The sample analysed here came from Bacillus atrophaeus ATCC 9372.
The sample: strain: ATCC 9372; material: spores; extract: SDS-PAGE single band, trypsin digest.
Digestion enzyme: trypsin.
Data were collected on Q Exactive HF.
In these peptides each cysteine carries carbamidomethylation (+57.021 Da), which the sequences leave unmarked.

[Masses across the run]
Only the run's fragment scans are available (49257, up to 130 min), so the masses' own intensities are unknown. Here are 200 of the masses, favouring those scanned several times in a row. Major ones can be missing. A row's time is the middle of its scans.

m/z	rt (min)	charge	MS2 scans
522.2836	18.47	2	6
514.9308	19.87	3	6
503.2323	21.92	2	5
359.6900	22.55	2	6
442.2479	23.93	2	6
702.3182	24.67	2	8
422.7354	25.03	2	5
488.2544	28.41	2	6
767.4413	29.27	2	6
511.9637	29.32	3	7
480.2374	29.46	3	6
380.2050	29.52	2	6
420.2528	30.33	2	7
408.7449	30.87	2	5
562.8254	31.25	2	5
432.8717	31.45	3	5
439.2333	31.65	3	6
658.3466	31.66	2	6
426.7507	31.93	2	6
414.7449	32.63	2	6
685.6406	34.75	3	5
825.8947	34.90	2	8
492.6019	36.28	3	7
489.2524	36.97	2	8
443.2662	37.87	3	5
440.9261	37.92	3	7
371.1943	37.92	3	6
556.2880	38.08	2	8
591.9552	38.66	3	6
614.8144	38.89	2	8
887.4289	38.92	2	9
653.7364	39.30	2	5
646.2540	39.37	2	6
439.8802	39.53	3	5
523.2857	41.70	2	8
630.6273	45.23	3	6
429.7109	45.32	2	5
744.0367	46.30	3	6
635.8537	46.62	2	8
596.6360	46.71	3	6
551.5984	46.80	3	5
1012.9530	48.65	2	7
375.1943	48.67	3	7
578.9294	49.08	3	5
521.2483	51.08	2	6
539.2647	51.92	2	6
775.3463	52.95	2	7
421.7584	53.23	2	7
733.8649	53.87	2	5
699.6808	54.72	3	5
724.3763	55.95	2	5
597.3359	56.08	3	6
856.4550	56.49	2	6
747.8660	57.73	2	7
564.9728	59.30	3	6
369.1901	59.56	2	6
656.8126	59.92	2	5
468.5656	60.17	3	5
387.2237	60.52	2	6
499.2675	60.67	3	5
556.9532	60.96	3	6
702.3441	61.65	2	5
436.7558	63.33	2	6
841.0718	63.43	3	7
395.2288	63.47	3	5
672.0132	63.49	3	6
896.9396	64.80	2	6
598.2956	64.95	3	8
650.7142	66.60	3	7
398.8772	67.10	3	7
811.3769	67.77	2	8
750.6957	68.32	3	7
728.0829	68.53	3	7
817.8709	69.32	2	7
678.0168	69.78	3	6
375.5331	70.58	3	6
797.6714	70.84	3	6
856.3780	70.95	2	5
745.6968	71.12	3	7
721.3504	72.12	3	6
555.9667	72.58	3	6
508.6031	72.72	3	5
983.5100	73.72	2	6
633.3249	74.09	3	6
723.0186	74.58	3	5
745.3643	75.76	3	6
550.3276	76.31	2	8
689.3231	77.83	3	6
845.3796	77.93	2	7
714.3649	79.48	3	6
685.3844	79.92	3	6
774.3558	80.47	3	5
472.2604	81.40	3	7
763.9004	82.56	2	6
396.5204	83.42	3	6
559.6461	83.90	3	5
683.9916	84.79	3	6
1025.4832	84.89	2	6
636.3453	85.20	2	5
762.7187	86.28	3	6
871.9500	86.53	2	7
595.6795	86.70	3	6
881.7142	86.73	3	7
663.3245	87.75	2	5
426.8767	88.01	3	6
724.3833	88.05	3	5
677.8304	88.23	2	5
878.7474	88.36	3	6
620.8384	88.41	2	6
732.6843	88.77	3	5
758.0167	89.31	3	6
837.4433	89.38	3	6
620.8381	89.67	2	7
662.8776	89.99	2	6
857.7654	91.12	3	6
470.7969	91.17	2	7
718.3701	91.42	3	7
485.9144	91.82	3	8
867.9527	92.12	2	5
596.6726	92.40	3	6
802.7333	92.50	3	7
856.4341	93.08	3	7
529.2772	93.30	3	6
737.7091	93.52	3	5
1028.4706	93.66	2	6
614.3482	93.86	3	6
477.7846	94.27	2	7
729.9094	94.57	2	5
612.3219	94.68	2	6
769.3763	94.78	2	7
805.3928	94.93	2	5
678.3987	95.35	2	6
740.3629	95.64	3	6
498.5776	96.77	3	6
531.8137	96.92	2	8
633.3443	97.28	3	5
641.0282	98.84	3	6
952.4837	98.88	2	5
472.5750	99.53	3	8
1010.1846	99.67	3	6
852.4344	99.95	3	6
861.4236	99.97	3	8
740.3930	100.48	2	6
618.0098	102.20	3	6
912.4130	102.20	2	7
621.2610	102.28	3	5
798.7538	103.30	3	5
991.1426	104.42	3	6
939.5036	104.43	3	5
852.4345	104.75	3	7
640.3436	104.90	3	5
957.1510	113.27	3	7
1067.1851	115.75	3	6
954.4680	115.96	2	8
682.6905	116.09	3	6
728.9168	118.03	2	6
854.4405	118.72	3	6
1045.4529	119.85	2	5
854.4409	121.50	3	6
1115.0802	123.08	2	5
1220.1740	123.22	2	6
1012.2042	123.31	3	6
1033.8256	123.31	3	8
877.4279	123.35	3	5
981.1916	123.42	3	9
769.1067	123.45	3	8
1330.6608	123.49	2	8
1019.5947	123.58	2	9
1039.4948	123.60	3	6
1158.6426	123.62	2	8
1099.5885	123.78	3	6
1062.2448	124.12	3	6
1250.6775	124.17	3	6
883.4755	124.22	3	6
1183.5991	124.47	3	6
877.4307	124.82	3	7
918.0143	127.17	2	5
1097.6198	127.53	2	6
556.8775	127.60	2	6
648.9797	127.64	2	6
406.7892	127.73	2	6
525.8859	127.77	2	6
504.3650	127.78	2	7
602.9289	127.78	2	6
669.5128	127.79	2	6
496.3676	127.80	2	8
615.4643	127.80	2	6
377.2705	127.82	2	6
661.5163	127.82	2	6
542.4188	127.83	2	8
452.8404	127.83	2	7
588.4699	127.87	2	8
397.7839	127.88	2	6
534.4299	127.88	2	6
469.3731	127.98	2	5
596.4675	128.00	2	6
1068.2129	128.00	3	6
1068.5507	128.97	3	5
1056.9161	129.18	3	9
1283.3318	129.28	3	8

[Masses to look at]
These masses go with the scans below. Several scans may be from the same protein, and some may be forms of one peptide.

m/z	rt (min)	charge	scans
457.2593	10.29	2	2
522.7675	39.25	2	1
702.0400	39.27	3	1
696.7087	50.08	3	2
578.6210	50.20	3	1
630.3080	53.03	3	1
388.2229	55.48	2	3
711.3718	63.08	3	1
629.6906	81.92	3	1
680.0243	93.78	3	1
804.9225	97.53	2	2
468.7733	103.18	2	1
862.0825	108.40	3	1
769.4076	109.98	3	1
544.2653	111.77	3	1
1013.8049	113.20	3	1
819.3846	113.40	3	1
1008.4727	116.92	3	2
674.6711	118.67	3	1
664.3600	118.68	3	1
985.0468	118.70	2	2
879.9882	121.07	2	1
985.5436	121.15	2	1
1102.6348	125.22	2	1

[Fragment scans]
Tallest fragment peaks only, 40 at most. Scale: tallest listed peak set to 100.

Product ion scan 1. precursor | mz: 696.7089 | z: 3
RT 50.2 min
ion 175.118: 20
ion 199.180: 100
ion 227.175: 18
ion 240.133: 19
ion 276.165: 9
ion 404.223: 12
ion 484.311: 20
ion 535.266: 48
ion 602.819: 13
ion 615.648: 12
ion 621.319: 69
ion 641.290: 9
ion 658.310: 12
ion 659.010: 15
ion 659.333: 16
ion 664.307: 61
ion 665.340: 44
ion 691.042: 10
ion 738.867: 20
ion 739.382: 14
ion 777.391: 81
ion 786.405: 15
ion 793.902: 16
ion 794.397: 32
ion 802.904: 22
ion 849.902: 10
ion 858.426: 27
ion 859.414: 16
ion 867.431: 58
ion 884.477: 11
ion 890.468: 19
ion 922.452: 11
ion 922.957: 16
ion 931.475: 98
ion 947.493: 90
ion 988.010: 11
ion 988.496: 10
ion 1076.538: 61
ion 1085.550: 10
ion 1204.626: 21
Annotated peaks:
y1+ +R: 175.12
y2+ +T: 276.17
y3+ +Q: 404.22
y4+ +M: 535.27
y5+ +E: 664.31
y6+ +L: 777.39
y7+ +L: 890.47
y8+ +G: 947.49
y9+ +E: 1076.54
y10+ +K: 1204.63
y10++: 602.82
y13++ +GSQ: 738.87
y14++ +Q: 802.90
y15++ +E: 867.43
y16++ +K: 931.48
y16+++: 621.32
y17++ +I: 988.01
y17+++: 659.01
b2+ +LI: 227.18
b4+ +KE: 484.31
b8+: 884.48
y14-H2O++: 793.90
y14-NH3++: 794.40
y15-H2O++: 858.43
y16-H2O++: 922.45
y16-NH3++: 922.96
a2+: 199.18
First choice: LIKEQGSQKEGLLEMQTR
Confidence in the match: 99%
Alternative assignments: nothing close

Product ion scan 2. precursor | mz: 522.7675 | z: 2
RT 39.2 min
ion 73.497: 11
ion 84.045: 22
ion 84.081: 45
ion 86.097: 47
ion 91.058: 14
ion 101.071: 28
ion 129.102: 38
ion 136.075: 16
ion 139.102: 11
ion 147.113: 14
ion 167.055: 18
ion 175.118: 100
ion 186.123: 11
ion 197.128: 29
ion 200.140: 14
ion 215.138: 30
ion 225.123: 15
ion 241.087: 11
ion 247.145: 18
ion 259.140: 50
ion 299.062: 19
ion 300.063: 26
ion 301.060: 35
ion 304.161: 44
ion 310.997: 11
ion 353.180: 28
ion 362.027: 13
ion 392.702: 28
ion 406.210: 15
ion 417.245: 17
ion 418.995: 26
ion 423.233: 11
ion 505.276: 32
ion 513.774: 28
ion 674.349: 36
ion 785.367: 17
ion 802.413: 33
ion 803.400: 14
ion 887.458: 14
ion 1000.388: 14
Annotated peaks:
y1+ +R: 175.12
y2+ +E: 304.16
y3+ +I: 417.25
y5+ +EQ: 674.35
y6+ +Q: 802.41
y6-NH3+: 785.37
y6-H2O++: 392.70
b2-H2O+: 225.12
b3-H2O+: 353.18
a2+: 215.14
parent-H2O++: 513.77
Imm-E-H2O: 84.05
Imm-L/I: 86.10
Imm-Q: 101.07
First choice: ELQEQIER
Confidence in the match: 98%
Alternative assignments: nothing close

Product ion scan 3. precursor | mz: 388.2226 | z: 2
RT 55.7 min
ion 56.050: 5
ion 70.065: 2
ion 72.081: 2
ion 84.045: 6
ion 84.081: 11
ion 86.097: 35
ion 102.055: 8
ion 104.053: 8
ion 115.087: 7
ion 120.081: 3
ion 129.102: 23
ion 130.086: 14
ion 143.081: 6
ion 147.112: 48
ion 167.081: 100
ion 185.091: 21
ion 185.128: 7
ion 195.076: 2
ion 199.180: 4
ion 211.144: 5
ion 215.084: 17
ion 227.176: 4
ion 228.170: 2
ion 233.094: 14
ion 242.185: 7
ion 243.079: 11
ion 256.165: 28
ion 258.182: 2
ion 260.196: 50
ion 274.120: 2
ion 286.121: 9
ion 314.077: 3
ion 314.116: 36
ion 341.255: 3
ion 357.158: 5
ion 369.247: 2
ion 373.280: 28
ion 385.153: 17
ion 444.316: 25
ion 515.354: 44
Annotated peaks:
y1+ +K: 147.11
y2+ +L: 260.20
y3+ +I: 373.28
y4+ +A: 444.32
y5+ +A: 515.35
y5++: 258.18
y1-H2O+: 129.10
y1-NH3+: 130.09
y2-H2O+: 242.19
b2-H2O+: 243.08
b3-H2O+: 314.12
b4-H2O+: 385.15
a1+: 102.06
a2+: 233.09
int(AA-CO): 115.09
int(AA): 143.08
int(AI): 185.13
int(IL-CO): 199.18
int(IL): 227.18
int(AAI): 256.17
int(MAA): 274.12
int(AAIL): 369.25
Imm-E-H2O: 84.05
Imm-K-NH3: 84.08
Imm-L/I: 86.10
Imm-M: 104.05
First choice: EMAAILK
Confidence in the match: 99%
Alternative assignments: nothing close

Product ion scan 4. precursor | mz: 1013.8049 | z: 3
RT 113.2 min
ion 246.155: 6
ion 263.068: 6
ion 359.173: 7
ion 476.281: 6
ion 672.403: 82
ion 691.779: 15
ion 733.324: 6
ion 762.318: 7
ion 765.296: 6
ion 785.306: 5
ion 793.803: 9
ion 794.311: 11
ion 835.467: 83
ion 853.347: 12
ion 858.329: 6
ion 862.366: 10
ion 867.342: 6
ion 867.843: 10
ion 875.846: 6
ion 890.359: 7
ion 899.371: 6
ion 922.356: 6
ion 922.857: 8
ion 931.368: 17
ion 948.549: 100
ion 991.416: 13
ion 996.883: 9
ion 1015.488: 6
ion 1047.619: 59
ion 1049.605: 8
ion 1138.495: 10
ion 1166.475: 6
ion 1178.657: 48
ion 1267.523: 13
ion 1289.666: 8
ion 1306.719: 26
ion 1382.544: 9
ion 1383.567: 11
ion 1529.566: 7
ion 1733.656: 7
Annotated peaks:
y4+: 476.28
y6+ +PV: 672.40
y7+ +Y: 835.47
y8+ +I: 948.55
y9+ +V: 1047.62
y10+ +M: 1178.66
y11+ +Q: 1306.72
b6+: 733.32
b7+ +E: 862.37
b8+ +E: 991.42
b9+ +F: 1138.50
b10+ +E: 1267.52
b11+ +D: 1382.54
b11++: 691.78
b12+ +M[+15.9949]: 1529.57
b12++: 765.30
b13++ +G: 793.80
b14+ +F: 1733.66
b14++: 867.34
b15++ +Q: 931.37
b16++ +M: 996.88
b14-H2O++: 858.33
b15-H2O++: 922.36
b15-NH3++: 922.86
int(DM[+15.9949]): 263.07
int(QMV): 359.17
b13++ isotope: 794.31
b14++ isotope: 867.84
First choice: TPYYHAEEFEDM[+15.9949]GFQMVIYPVTSLR
Confidence in the match: 99%
Alternative assignments: nothing close

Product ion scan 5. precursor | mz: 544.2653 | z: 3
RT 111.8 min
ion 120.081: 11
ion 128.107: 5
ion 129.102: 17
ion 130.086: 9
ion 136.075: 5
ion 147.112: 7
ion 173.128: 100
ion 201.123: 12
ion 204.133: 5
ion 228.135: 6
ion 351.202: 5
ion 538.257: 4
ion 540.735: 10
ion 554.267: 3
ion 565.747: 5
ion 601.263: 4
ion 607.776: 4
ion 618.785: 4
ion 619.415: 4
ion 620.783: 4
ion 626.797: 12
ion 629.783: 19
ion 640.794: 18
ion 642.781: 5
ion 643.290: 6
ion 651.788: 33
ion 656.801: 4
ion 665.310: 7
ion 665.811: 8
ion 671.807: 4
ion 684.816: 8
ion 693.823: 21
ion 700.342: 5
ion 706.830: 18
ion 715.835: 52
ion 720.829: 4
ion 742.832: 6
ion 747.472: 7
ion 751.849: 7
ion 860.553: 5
Annotated peaks:
y1+ +K: 147.11
y2+ +G: 204.13
y3+ +F: 351.20
y12++: 665.31
y13++ +T: 715.84
b2+ +SI: 201.12
y1-H2O+: 129.10
y1-NH3+: 130.09
y11-H2O++: 620.78
y12-NH3++: 656.80
y13-H2O++: 706.83
a2+: 173.13
parent-H2O+++: 538.26
Imm-F: 120.08
y12++ isotope: 665.81
First choice: SITAPLLANMTEFGK with a calcium ion in place of two protons (+37.947 Da) (unlocalised)
Confidence in the match: 40%
Alternative assignments: nothing close

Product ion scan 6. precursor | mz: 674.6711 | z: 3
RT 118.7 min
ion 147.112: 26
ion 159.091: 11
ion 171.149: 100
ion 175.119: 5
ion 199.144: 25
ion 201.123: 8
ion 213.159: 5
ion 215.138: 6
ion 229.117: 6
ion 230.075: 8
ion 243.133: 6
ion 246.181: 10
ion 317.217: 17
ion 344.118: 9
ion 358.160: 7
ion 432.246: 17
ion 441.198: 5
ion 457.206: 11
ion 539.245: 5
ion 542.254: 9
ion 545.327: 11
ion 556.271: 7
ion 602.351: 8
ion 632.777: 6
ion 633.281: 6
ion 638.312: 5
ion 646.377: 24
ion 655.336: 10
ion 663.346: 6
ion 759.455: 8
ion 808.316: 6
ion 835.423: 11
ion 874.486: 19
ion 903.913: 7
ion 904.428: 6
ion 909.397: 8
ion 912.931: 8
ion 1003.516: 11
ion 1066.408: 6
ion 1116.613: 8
Annotated peaks: no assignments
First choice: unknown

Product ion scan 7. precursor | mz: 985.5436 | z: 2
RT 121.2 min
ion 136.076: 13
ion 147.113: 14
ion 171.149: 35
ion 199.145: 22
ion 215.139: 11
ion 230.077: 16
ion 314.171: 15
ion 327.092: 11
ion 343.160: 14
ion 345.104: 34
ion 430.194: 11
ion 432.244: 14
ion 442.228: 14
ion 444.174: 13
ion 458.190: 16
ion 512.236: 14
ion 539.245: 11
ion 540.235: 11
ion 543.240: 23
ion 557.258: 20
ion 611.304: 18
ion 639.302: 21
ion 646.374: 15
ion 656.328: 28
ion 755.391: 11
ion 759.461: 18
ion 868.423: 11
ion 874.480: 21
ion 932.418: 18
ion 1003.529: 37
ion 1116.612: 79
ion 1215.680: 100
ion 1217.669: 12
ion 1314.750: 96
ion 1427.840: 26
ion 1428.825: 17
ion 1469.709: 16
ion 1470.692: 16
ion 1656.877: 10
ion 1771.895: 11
Annotated peaks:
y1+ +K: 147.11
y4+ +DAV: 432.24
y6+ +TL: 646.37
y7+ +L: 759.46
y8+ +D: 874.48
y9+ +E: 1003.53
y10+ +L: 1116.61
y11+ +V: 1215.68
y12+ +V: 1314.75
y13+ +I: 1427.84
b2+ +VV: 199.15
b3+ +D: 314.17
b5+ +N[+0.9840]N: 543.24
b6+ +I: 656.33
b7+ +V: 755.39
b6-NH3+: 639.30
a2+: 171.15
int(LT): 215.14
int(N[+0.9840]N): 230.08
int(N[+0.9840]NI): 343.16
int(DN[+0.9840]N): 345.10
int(N[+0.9840]NIV): 442.23
int(VDN[+0.9840]N): 444.17
int(DN[+0.9840]NI): 458.19
First choice: VVDN[+0.9840]NIVVLEDLTLDAVK
Confidence in the match: 65%
Alternative assignments: VVDNN[+0.9840]IVVLEDLTLDAVK - 25%
Localization is not certain.

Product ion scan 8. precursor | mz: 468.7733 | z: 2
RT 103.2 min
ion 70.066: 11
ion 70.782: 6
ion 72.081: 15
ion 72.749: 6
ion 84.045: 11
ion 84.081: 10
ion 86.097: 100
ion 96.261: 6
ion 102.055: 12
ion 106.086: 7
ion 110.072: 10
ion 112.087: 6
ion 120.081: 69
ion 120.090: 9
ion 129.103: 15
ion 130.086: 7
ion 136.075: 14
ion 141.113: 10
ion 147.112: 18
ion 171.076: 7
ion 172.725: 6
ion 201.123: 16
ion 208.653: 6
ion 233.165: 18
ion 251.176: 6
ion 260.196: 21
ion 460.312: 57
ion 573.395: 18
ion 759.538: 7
Annotated peaks:
y1+ +K: 147.11
y2+ +L: 260.20
y4+ +SL: 460.31
y5+ +I: 573.40
y1-H2O+: 129.10
y1-NH3+: 130.09
a1+: 102.06
int(IS): 201.12
Imm-E-H2O: 84.05
Imm-K-NH3: 84.08
Imm-L/I: 86.10
Imm-F: 120.08
First choice: ESFISLLK
Confidence in the match: 99%
Alternative assignments: nothing close

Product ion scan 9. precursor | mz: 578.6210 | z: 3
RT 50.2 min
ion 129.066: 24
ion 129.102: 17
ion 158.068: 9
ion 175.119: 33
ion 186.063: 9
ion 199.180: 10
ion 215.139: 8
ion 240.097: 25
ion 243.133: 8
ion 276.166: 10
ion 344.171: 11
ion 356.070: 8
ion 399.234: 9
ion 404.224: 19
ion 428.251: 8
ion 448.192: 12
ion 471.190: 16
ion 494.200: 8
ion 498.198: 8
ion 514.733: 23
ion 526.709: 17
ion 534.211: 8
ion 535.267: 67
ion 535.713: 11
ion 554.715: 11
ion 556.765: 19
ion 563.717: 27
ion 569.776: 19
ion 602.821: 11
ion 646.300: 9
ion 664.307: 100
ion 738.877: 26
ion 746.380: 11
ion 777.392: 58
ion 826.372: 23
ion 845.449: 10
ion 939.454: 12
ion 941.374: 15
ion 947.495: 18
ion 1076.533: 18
Relative to scan 1, this peptide measures about 354.26 Da lighter. Recurring here: that scan's y3+, y4+, y5+, y6+, y8+, y9+, y10++ and y13++.
Annotated peaks:
y1+ +R: 175.12
y2+ +T: 276.17
y3+ +Q: 404.22
y4+ +M: 535.27
y5+ +E: 664.31
y6+ +L: 777.39
y8+ +GL: 947.50
y9+ +E: 1076.53
y10++ +K: 602.82
y13++ +GSQ: 738.88
y5-H2O+: 646.30
b2-H2O+: 240.10
b8-H2O+: 826.37
b9-H2O+: 939.45
int(LE-CO): 215.14
int(LE): 243.13
int(KEGL): 428.25
First choice: EQGSQKEGLLEMQTR
Confidence in the match: 99%
Alternative assignments: nothing close

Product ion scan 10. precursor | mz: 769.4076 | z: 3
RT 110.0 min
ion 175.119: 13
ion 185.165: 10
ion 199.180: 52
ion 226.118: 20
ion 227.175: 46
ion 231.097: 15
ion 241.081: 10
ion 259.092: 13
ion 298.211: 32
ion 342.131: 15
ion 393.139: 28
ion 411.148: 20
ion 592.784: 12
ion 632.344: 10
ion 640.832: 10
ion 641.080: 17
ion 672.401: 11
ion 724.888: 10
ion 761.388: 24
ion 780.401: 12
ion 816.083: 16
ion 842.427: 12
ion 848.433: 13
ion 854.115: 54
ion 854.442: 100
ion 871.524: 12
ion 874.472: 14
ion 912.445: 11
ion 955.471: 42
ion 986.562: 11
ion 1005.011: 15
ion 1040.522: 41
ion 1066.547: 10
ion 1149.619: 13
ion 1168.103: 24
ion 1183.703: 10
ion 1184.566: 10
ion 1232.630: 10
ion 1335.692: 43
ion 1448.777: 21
Annotated peaks:
y1+ +R: 175.12
y6+: 672.40
y8+ +KA: 871.52
y9+ +D: 986.56
y10+ +Y: 1149.62
y12+ +GE: 1335.69
y13+ +I: 1448.78
y13++: 724.89
y15++ +MQ: 854.44
y17++ +SD: 955.47
y18++ +V: 1005.01
y19++ +A: 1040.52
b2+ +IL: 227.18
b3+ +A: 298.21
b20++: 1066.55
y14-NH3++: 780.40
a2+: 199.18
First choice: ILAVSDMQIGEYDKAAALLER
Confidence in the match: 99%
Alternative assignments: nothing close

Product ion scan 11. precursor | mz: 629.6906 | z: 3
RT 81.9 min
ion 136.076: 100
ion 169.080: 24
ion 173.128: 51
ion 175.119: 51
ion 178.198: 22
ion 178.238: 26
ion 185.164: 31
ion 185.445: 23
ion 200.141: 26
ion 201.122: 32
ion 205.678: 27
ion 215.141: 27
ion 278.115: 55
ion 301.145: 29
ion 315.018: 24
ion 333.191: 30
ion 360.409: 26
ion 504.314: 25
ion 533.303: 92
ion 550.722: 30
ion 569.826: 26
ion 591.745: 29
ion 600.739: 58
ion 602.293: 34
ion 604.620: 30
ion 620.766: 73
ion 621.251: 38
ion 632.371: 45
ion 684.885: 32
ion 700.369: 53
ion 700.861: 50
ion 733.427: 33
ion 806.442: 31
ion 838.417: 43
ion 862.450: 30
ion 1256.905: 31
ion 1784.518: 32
Annotated peaks:
y1+ +R: 175.12
y3+ +SA: 333.19
y5+ +SL: 533.30
y6+ +V: 632.37
y7+ +T: 733.43
y8+ +E: 862.45
b2+ +KA: 200.14
First choice: KALIVTADVNETVSLSAR
Confidence in the match: 90%
Alternative assignments: nothing close

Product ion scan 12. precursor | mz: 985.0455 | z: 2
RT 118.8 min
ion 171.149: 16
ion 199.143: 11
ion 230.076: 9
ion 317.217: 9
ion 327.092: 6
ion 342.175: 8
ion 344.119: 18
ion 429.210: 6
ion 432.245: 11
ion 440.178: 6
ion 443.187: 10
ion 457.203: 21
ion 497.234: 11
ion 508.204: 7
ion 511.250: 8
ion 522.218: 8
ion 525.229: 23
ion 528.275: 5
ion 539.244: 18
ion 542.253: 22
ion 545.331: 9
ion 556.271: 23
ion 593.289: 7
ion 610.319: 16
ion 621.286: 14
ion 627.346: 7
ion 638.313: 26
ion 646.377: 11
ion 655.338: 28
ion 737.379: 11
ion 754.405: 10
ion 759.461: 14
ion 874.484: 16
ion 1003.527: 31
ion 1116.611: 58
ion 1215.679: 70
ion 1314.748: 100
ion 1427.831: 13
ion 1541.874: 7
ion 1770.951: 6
Annotated peaks:
y3+ +AVK: 317.22
y4+ +D: 432.25
y5+ +L: 545.33
y6+ +T: 646.38
y7+ +L: 759.46
y8+ +D: 874.48
y9+ +E: 1003.53
y10+ +L: 1116.61
y11+ +V: 1215.68
y12+ +V: 1314.75
y13+ +I: 1427.83
y14+ +N: 1541.87
y16+ +DN: 1770.95
b2+ +VV: 199.14
b5+ +DNN: 542.25
b6+ +I: 655.34
b7+ +V: 754.41
b5-NH3+: 525.23
b6-NH3+: 638.31
b7-NH3+: 737.38
a2+: 171.15
a6+: 627.35
int(DN): 230.08
int(NNI): 342.18
int(DNN): 344.12
int(VDNN): 443.19
int(DNNI): 457.20
First choice: VVDNNIVVLEDLTLDAVK
Confidence in the match: 99%
Alternative assignments: nothing close

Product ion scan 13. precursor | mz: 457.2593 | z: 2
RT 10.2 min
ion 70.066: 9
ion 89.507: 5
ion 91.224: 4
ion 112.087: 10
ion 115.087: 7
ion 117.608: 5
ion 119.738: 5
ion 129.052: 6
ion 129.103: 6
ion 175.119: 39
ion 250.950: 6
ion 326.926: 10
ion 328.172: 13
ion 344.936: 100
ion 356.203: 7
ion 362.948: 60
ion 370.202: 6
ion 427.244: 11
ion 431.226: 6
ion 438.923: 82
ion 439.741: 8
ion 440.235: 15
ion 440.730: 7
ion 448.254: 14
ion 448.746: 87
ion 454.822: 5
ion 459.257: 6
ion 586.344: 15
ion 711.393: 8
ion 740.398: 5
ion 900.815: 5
Annotated peaks:
y1+ +R: 175.12
y4+ +KPW: 586.34
b4+: 328.17
b7++ +KPW: 370.20
parent-H2O++: 448.25
parent-NH3++: 448.75
Imm-P: 70.07
Imm-R-NH3: 112.09
First choice: GGGRKPWR
Confidence in the match: 90%
Alternative assignments: nothing close

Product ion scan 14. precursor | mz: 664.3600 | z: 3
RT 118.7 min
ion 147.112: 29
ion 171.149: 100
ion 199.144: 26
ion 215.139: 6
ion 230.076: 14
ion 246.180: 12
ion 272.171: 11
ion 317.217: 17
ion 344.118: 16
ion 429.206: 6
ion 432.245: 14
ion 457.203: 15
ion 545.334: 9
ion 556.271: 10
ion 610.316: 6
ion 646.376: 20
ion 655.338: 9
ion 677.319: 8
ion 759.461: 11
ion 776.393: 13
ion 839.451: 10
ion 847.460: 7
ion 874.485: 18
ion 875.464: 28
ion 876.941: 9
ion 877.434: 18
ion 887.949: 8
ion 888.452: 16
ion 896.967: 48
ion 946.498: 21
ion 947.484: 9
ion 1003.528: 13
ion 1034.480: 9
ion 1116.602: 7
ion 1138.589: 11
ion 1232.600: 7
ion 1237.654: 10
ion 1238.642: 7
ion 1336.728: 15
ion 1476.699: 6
Annotated peaks: no assignments
First choice: none found

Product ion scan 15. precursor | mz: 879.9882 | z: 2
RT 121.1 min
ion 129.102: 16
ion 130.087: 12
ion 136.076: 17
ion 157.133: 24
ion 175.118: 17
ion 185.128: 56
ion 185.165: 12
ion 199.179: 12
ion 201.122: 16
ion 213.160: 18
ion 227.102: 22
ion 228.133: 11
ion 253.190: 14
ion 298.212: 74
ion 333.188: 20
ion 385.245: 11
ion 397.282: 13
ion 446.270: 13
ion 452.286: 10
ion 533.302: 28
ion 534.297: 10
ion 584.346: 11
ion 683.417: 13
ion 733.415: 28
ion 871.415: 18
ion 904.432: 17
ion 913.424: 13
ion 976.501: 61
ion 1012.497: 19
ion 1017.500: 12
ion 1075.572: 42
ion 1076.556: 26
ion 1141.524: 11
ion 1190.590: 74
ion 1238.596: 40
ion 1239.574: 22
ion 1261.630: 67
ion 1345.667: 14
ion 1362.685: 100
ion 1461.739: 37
Against scan 11, the neutral mass is about 128.09 Da lighter. The peaks in common include that scan's y1+, y3+, y5+ and y7+.
Annotated peaks:
y1+ +R: 175.12
y3+ +SA: 333.19
y4+ +L: 446.27
y5+ +S: 533.30
y7+ +TV: 733.42
y9+ +NE: 976.50
y10+ +V: 1075.57
y11+ +D: 1190.59
y12+ +A: 1261.63
y13+ +T: 1362.69
y14+ +V: 1461.74
b2+ +AL: 185.13
b3+ +I: 298.21
b4+ +V: 397.28
y13-NH3+: 1345.67
a2+: 157.13
int(IV-CO): 185.17
int(VT): 201.12
int(IV): 213.16
int(IVTA): 385.25
First choice: ALIVTADVNETVSLSAR
Confidence in the match: 90%
Alternative assignments: nothing close

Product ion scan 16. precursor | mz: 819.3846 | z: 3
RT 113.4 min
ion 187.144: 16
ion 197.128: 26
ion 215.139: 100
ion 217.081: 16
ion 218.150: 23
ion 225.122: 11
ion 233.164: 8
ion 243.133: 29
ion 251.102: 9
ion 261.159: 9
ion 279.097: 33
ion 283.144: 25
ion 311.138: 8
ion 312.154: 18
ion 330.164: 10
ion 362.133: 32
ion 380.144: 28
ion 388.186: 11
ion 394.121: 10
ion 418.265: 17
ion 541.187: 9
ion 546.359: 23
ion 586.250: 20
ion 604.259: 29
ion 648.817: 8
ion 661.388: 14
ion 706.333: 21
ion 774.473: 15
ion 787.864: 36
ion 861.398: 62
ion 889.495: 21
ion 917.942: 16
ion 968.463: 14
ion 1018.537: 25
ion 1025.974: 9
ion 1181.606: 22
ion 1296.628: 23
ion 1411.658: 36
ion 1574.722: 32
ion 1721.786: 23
Annotated peaks:
y2+ +AK: 218.15
y4+ +SI: 418.27
y5+ +K: 546.36
y6+ +D: 661.39
y7+ +L: 774.47
y8+ +D: 889.50
y9+ +E: 1018.54
y10+ +Y: 1181.61
y11+ +D: 1296.63
y11++: 648.82
y12+ +D: 1411.66
y12++: 706.33
y13+ +Y: 1574.72
y13++: 787.86
y14+ +F: 1721.79
y14++: 861.40
y15++ +I: 917.94
y16++ +T: 968.46
y17++ +D: 1025.97
b2+ +EL: 243.13
b2-H2O+: 225.12
b3-H2O+: 388.19
b5-H2O+: 604.26
a2+: 215.14
int(DT): 217.08
int(IF-CO): 233.16
int(YD-CO): 251.10
int(IF): 261.16
int(YD): 279.10
int(FY-CO): 283.14
int(FY): 311.14
int(DTI-H2O): 312.15
int(DTI): 330.16
int(YDT-H2O): 362.13
int(YDT): 380.14
int(YDD): 394.12
First choice: ELYDTIFYDDYEDLDKSIAK
Confidence in the match: 99%
Alternative assignments: nothing close

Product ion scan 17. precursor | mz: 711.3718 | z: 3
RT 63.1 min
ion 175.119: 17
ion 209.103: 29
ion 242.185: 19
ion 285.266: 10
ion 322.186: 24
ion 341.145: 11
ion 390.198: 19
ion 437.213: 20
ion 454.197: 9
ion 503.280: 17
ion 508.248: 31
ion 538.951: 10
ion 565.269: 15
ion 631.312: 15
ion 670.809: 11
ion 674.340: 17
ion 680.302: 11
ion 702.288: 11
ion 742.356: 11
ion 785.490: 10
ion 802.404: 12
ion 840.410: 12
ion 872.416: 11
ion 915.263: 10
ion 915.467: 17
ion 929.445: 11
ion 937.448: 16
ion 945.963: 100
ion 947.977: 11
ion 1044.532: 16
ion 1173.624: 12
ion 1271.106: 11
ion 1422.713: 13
Against scan 2, the neutral mass is about 1087.57 Da heavier. Recurring here: scan 2's y1+, y5+ and y6+.
Annotated peaks:
y1+ +R: 175.12
y5+: 674.34
y6+ +Q: 802.40
y8+ +EL: 1044.53
y11+ +SYK: 1422.71
y13++ +EQ: 840.41
y15++ +PN: 945.96
b2+ +LK: 242.19
y15-NH3++: 937.45
int(PNE): 341.15
First choice: LKPNEQSYKELQEQIER
Confidence in the match: 90%
Alternative assignments: nothing close

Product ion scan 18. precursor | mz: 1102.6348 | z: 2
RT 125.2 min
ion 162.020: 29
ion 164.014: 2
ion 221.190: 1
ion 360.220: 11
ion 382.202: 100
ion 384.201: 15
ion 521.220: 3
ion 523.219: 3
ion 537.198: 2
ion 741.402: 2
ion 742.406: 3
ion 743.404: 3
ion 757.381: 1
Annotated peaks: no assignments
First choice: not identified

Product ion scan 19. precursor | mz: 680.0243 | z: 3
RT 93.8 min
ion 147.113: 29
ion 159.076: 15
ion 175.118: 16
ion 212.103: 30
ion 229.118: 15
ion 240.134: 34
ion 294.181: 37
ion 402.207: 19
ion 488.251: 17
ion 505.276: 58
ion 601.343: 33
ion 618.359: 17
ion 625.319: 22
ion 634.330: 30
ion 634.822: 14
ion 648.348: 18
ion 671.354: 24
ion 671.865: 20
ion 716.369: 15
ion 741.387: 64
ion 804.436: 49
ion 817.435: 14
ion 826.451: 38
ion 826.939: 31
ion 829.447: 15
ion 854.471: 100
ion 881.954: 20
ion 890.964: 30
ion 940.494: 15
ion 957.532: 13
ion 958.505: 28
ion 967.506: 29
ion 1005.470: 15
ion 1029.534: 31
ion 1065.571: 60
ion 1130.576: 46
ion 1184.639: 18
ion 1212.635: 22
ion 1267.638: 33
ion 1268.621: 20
Annotated peaks:
y1+ +R: 175.12
y5+: 601.34
y6+ +D: 716.37
y7+ +L: 829.45
y8+ +E: 958.51
y9+ +A: 1029.53
y10+ +T: 1130.58
y11+ +H: 1267.64
y11++: 634.33
y15++: 826.45
y16++ +E: 890.96
y17++ +V: 940.49
b2+ +AS: 159.08
b10++: 505.28
y11-H2O++: 625.32
y15-H2O++: 817.44
y16-H2O++: 881.95
b3-H2O+: 240.13
int(VE): 229.12
First choice: ASVESALIHTAELDQGIQR
Confidence in the match: 99%
Alternative assignments: nothing close

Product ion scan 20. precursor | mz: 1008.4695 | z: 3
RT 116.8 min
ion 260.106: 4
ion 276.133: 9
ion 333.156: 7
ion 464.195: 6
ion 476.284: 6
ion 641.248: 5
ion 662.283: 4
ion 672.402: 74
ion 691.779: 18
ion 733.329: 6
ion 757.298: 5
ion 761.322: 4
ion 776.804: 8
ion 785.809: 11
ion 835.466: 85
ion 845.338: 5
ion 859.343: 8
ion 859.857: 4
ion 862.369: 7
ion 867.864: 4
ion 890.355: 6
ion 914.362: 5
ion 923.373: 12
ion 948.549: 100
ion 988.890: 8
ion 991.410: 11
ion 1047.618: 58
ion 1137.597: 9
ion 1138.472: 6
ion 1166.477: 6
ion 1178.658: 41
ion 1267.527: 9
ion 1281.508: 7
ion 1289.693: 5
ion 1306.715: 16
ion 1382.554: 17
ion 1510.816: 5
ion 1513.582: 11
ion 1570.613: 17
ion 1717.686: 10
Relative to scan 4, this peptide measures about 16.01 Da lighter. Recurring here: that scan's b11++, y4+, y6+, y7+, y8+, y9+, y10+ and y11+. Moved by the same mass, divided by the ion's charge: scan 4's b12+ to 1513.58, b12++ to 757.30, b13++ to 785.81, b14+ to 1717.69, b14++ to 859.34.
Annotated peaks:
y4+: 476.28
y6+ +PV: 672.40
y7+ +Y: 835.47
y8+ +I: 948.55
y9+ +V: 1047.62
y10+ +M: 1178.66
y11+ +Q: 1306.72
y13+ +GF: 1510.82
b6+: 733.33
b7+ +E: 862.37
b8+ +E: 991.41
b9+ +F: 1138.47
b10+ +E: 1267.53
b11+ +D: 1382.55
b11++: 691.78
b12+ +M: 1513.58
b12++: 757.30
b13+ +G: 1570.61
b13++: 785.81
b14+ +F: 1717.69
b14++: 859.34
b15++ +Q: 923.37
b16++ +M: 988.89
y11-NH3+: 1289.69
b13-H2O++: 776.80
b15-H2O++: 914.36
int(QM): 260.11
int(FQ): 276.13
int(GFQ): 333.16
int(YYH): 464.20
int(PYYHAE): 761.32
First choice: TPYYHAEEFEDMGFQMVIYPVTSLR
Confidence in the match: 99%
Alternative assignments: nothing close

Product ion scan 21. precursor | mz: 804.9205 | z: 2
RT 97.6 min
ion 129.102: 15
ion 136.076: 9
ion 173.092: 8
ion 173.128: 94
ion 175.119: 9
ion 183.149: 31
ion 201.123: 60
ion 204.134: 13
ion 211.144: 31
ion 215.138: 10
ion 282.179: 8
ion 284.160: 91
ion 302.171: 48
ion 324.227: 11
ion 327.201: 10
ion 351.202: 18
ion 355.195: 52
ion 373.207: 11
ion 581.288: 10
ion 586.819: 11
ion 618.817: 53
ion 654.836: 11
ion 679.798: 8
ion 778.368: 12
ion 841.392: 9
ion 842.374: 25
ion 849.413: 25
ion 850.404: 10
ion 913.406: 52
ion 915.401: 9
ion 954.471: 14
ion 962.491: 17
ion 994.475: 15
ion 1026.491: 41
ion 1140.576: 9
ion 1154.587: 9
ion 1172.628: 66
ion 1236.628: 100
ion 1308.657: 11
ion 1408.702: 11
Annotated peaks:
y2+ +GK: 204.13
y3+ +F: 351.20
y5+ +TE: 581.29
y7+ +NM[+15.9949]: 842.37
y8+ +A: 913.41
y9+ +L: 1026.49
y11+ +PL: 1236.63
y11++: 618.82
y13+ +TA: 1408.70
b2+ +SI: 201.12
b3+ +T: 302.17
b4+ +A: 373.21
y1-H2O+: 129.10
y7-CH4SO+: 778.37
y8-CH4SO+: 849.41
y9-CH4SO+: 962.49
y11-CH4SO+: 1172.63
y11-CH4SO++: 586.82
b3-H2O+: 284.16
b4-H2O+: 355.20
a2+: 173.13
int(TA): 173.09
int(PL-CO): 183.15
int(PL): 211.14
int(IT): 215.14
int(APL): 282.18
int(PLL): 324.23
First choice: SITAPLLANM[+15.9949]TEFGK
Confidence in the match: 99%
Alternative assignments: nothing close

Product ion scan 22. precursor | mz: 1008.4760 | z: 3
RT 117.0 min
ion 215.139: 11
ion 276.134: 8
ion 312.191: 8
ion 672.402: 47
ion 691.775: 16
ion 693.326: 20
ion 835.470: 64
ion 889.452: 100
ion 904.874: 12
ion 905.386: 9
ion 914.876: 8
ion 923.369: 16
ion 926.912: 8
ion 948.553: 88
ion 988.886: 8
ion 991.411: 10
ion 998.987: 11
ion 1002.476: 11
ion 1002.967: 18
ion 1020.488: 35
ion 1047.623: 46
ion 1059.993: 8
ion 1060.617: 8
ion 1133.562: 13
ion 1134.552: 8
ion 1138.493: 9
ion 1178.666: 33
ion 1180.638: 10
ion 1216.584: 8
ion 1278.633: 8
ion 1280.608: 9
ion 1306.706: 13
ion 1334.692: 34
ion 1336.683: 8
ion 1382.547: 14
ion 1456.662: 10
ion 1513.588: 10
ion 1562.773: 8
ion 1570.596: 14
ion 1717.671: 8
Same precursor as scan 20 and at about the same time. Shared peaks include that scan's b15++, b16++, y6+, y7+, y8+, y9+, y10+ and y11+.
Annotated peaks:
y6+: 672.40
y7+ +Y: 835.47
y8+ +I: 948.55
y9+ +V: 1047.62
y10+ +M: 1178.67
y11+ +Q: 1306.71
b8+: 991.41
b9+ +F: 1138.49
b11+ +ED: 1382.55
b11++: 691.78
b12+ +M: 1513.59
b13+ +G: 1570.60
b14+ +F: 1717.67
b15++ +Q: 923.37
b16++ +M: 988.89
b15-NH3++: 914.88
parent-H2O+++: 1002.48
int(FQ): 276.13
First choice: TPYYHAEEFEDMGFQMVIYPVTSLR
Confidence in the match: 90%
Alternative assignments: nothing close

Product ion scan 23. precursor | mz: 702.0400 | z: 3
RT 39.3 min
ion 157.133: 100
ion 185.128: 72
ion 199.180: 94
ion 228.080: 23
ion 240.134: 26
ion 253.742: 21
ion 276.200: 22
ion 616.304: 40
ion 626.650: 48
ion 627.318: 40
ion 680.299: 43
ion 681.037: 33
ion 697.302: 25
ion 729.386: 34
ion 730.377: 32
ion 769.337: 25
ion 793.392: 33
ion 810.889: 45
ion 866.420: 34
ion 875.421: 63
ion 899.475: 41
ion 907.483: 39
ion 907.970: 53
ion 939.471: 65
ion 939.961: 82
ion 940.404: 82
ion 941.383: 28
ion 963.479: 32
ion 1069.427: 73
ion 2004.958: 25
Relative to scan 1, the neutral mass is about 15.99 Da heavier. Moved by the same mass, divided by the ion's charge: that scan's y5+ to 680.30, y6+ to 793.39, y8+ to 963.48, y14++ to 810.89, y15++ to 875.42.
Annotated peaks:
y5+: 680.30
y6+ +L: 793.39
y8+ +GL: 963.48
y14++: 810.89
y15++ +E: 875.42
y16++ +K: 939.47
y16+++: 626.65
y5-CH4SO+: 616.30
y6-CH4SO+: 729.39
y15-H2O++: 866.42
a2+: 199.18
First choice: LIKEQGSQKEGLLEM[+15.9949]QTR
Confidence in the match: 90%
Alternative assignments: nothing close

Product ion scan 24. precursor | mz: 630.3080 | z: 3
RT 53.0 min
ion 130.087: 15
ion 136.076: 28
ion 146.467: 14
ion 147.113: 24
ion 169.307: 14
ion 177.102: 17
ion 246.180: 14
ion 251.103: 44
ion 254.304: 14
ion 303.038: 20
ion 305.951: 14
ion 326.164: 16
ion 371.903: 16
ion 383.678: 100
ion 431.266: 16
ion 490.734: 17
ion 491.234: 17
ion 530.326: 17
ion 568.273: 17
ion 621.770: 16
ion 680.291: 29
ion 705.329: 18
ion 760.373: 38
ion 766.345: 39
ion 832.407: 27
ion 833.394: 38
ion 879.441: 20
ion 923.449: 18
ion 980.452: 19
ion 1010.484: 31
Annotated peaks:
y1+ +K: 147.11
y2+ +V: 246.18
y4+ +QG: 431.27
y5+ +V: 530.33
y7+ +DD: 760.37
y8+ +Y: 923.45
y9+ +S: 1010.48
b5++: 326.16
b6+ +D: 766.35
b6++: 383.68
b7+ +I: 879.44
b11++: 680.29
y1-NH3+: 130.09
int(SY): 251.10
Imm-Y: 136.08
First choice: HLREDDISYDDVQGVK
Confidence in the match: 99%
Alternative assignments: nothing close
Likely also present: DYFGAHTYER [z=2] - y4+ 568.27, y5+ 705.33, y7+ 833.39, y8+ 980.45

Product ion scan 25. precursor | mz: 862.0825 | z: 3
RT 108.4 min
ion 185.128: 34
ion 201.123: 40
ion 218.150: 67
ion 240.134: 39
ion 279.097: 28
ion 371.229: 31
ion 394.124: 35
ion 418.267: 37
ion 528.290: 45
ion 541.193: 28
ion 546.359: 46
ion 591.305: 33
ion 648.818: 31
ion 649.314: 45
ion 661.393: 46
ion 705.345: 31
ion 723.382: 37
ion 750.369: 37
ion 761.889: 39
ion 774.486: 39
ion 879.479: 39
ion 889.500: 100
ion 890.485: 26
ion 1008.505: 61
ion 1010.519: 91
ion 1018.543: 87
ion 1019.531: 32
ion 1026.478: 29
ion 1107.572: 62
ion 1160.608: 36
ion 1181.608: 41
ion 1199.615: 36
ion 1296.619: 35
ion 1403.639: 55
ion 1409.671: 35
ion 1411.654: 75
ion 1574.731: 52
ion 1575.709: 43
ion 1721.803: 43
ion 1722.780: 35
Compared with scan 16, the neutral mass is about 128.09 Da heavier. The peaks in common include that scan's y8+, y9+, y10+, y11+, y11++, y12+, y13+ and y14+. Moved by the same mass: that scan's b2+ to 371.23 (b3+ here).
Annotated peaks:
y2+ +AK: 218.15
y4+ +SI: 418.27
y5+ +K: 546.36
y6+ +D: 661.39
y7+ +L: 774.49
y8+ +D: 889.50
y9+ +E: 1018.54
y10+ +Y: 1181.61
y10++: 591.31
y11+ +D: 1296.62
y11++: 648.82
y12+ +D: 1411.65
y13+ +Y: 1574.73
y14+ +F: 1721.80
b3+ +KEL: 371.23
b5+ +YD: 649.31
b6+ +T: 750.37
b8+ +IF: 1010.52
b11+ +YDD: 1403.64
y2-NH3+: 201.12
b2-H2O+: 240.13
int(IA): 185.13
int(YD): 279.10
int(YDD): 394.12
int(FYDD): 541.19
First choice: KELYDTIFYDDYEDLDKSIAK
Confidence in the match: 99%
Alternative assignments: nothing close

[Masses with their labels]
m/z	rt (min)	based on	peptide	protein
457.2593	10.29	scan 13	GGGRKPWR	rplD
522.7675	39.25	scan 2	ELQEQIER	Membrane endopeptidase (A0ABM5LYW7)
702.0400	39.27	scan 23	LIKEQGSQKEGLLEM[+15.9949]QTR	Methylisocitrate lyase (A0ABM5LYM6)
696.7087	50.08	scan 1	LIKEQGSQKEGLLEMQTR	Methylisocitrate lyase (A0ABM5LYM6)
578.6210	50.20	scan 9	EQGSQKEGLLEMQTR	Methylisocitrate lyase (A0ABM5LYM6)
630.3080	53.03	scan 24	HLREDDISYDDVQGVK	Membrane endopeptidase (A0ABM5LYW7)
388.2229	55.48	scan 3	EMAAILK	rplD
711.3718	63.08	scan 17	LKPNEQSYKELQEQIER	Membrane endopeptidase (A0ABM5LYW7)
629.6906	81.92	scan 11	KALIVTADVNETVSLSAR	rplD
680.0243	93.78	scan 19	ASVESALIHTAELDQGIQR	Membrane endopeptidase (A0ABM5LYW7)
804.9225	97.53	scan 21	SITAPLLANM[+15.9949]TEFGK	Methylisocitrate lyase (A0ABM5LYM6)
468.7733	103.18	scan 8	ESFISLLK	Membrane endopeptidase (A0ABM5LYW7)
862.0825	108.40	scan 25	KELYDTIFYDDYEDLDKSIAK	Methylisocitrate lyase (A0ABM5LYM6)
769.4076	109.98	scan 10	ILAVSDMQIGEYDKAAALLER	Membrane endopeptidase (A0ABM5LYW7)
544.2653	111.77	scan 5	SITAPLLANMTEFGK plus a calcium ion in place of two protons (+37.947 Da), site not determined (only a guess)	Methylisocitrate lyase (A0ABM5LYM6), if the peptide is right
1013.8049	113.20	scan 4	TPYYHAEEFEDM[+15.9949]GFQMVIYPVTSLR	Methylisocitrate lyase (A0ABM5LYM6)
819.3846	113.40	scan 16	ELYDTIFYDDYEDLDKSIAK	Methylisocitrate lyase (A0ABM5LYM6)
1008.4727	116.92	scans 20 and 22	TPYYHAEEFEDMGFQMVIYPVTSLR	Methylisocitrate lyase (A0ABM5LYM6)
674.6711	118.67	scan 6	unassigned	-
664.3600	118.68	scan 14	unassigned	-
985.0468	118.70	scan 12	VVDNNIVVLEDLTLDAVK	rplD
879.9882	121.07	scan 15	ALIVTADVNETVSLSAR	rplD
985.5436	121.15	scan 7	VVDN[+0.9840]NIVVLEDLTLDAVK (site uncertain)	rplD
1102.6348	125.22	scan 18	unassigned	-

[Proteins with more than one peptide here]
- Scans 1, 4, 9, 16, 20, 21, 22, 23 and 25: 6 peptides of Methylisocitrate lyase (BATR1942_10365, A0ABM5LYM6). These scans cover residues 206-245 and 257-295 of its 301 residues. Scan 5 may belong here too.
- Scans 2, 8, 10, 17, 19 and 24: 6 peptides of Membrane endopeptidase (BATR1942_10750, A0ABM5LYW7). These scans cover residues 110-128, 142-165, 435-455 and 493-509 of its 511 residues.
- Scans 3, 7, 11, 12, 13 and 15: 5 peptides of Large ribosomal subunit protein uL4 (rplD, A0ABM5M3N9). These scans cover residues 59-66, 118-135, 138-144 and 151-168 of its 207 residues.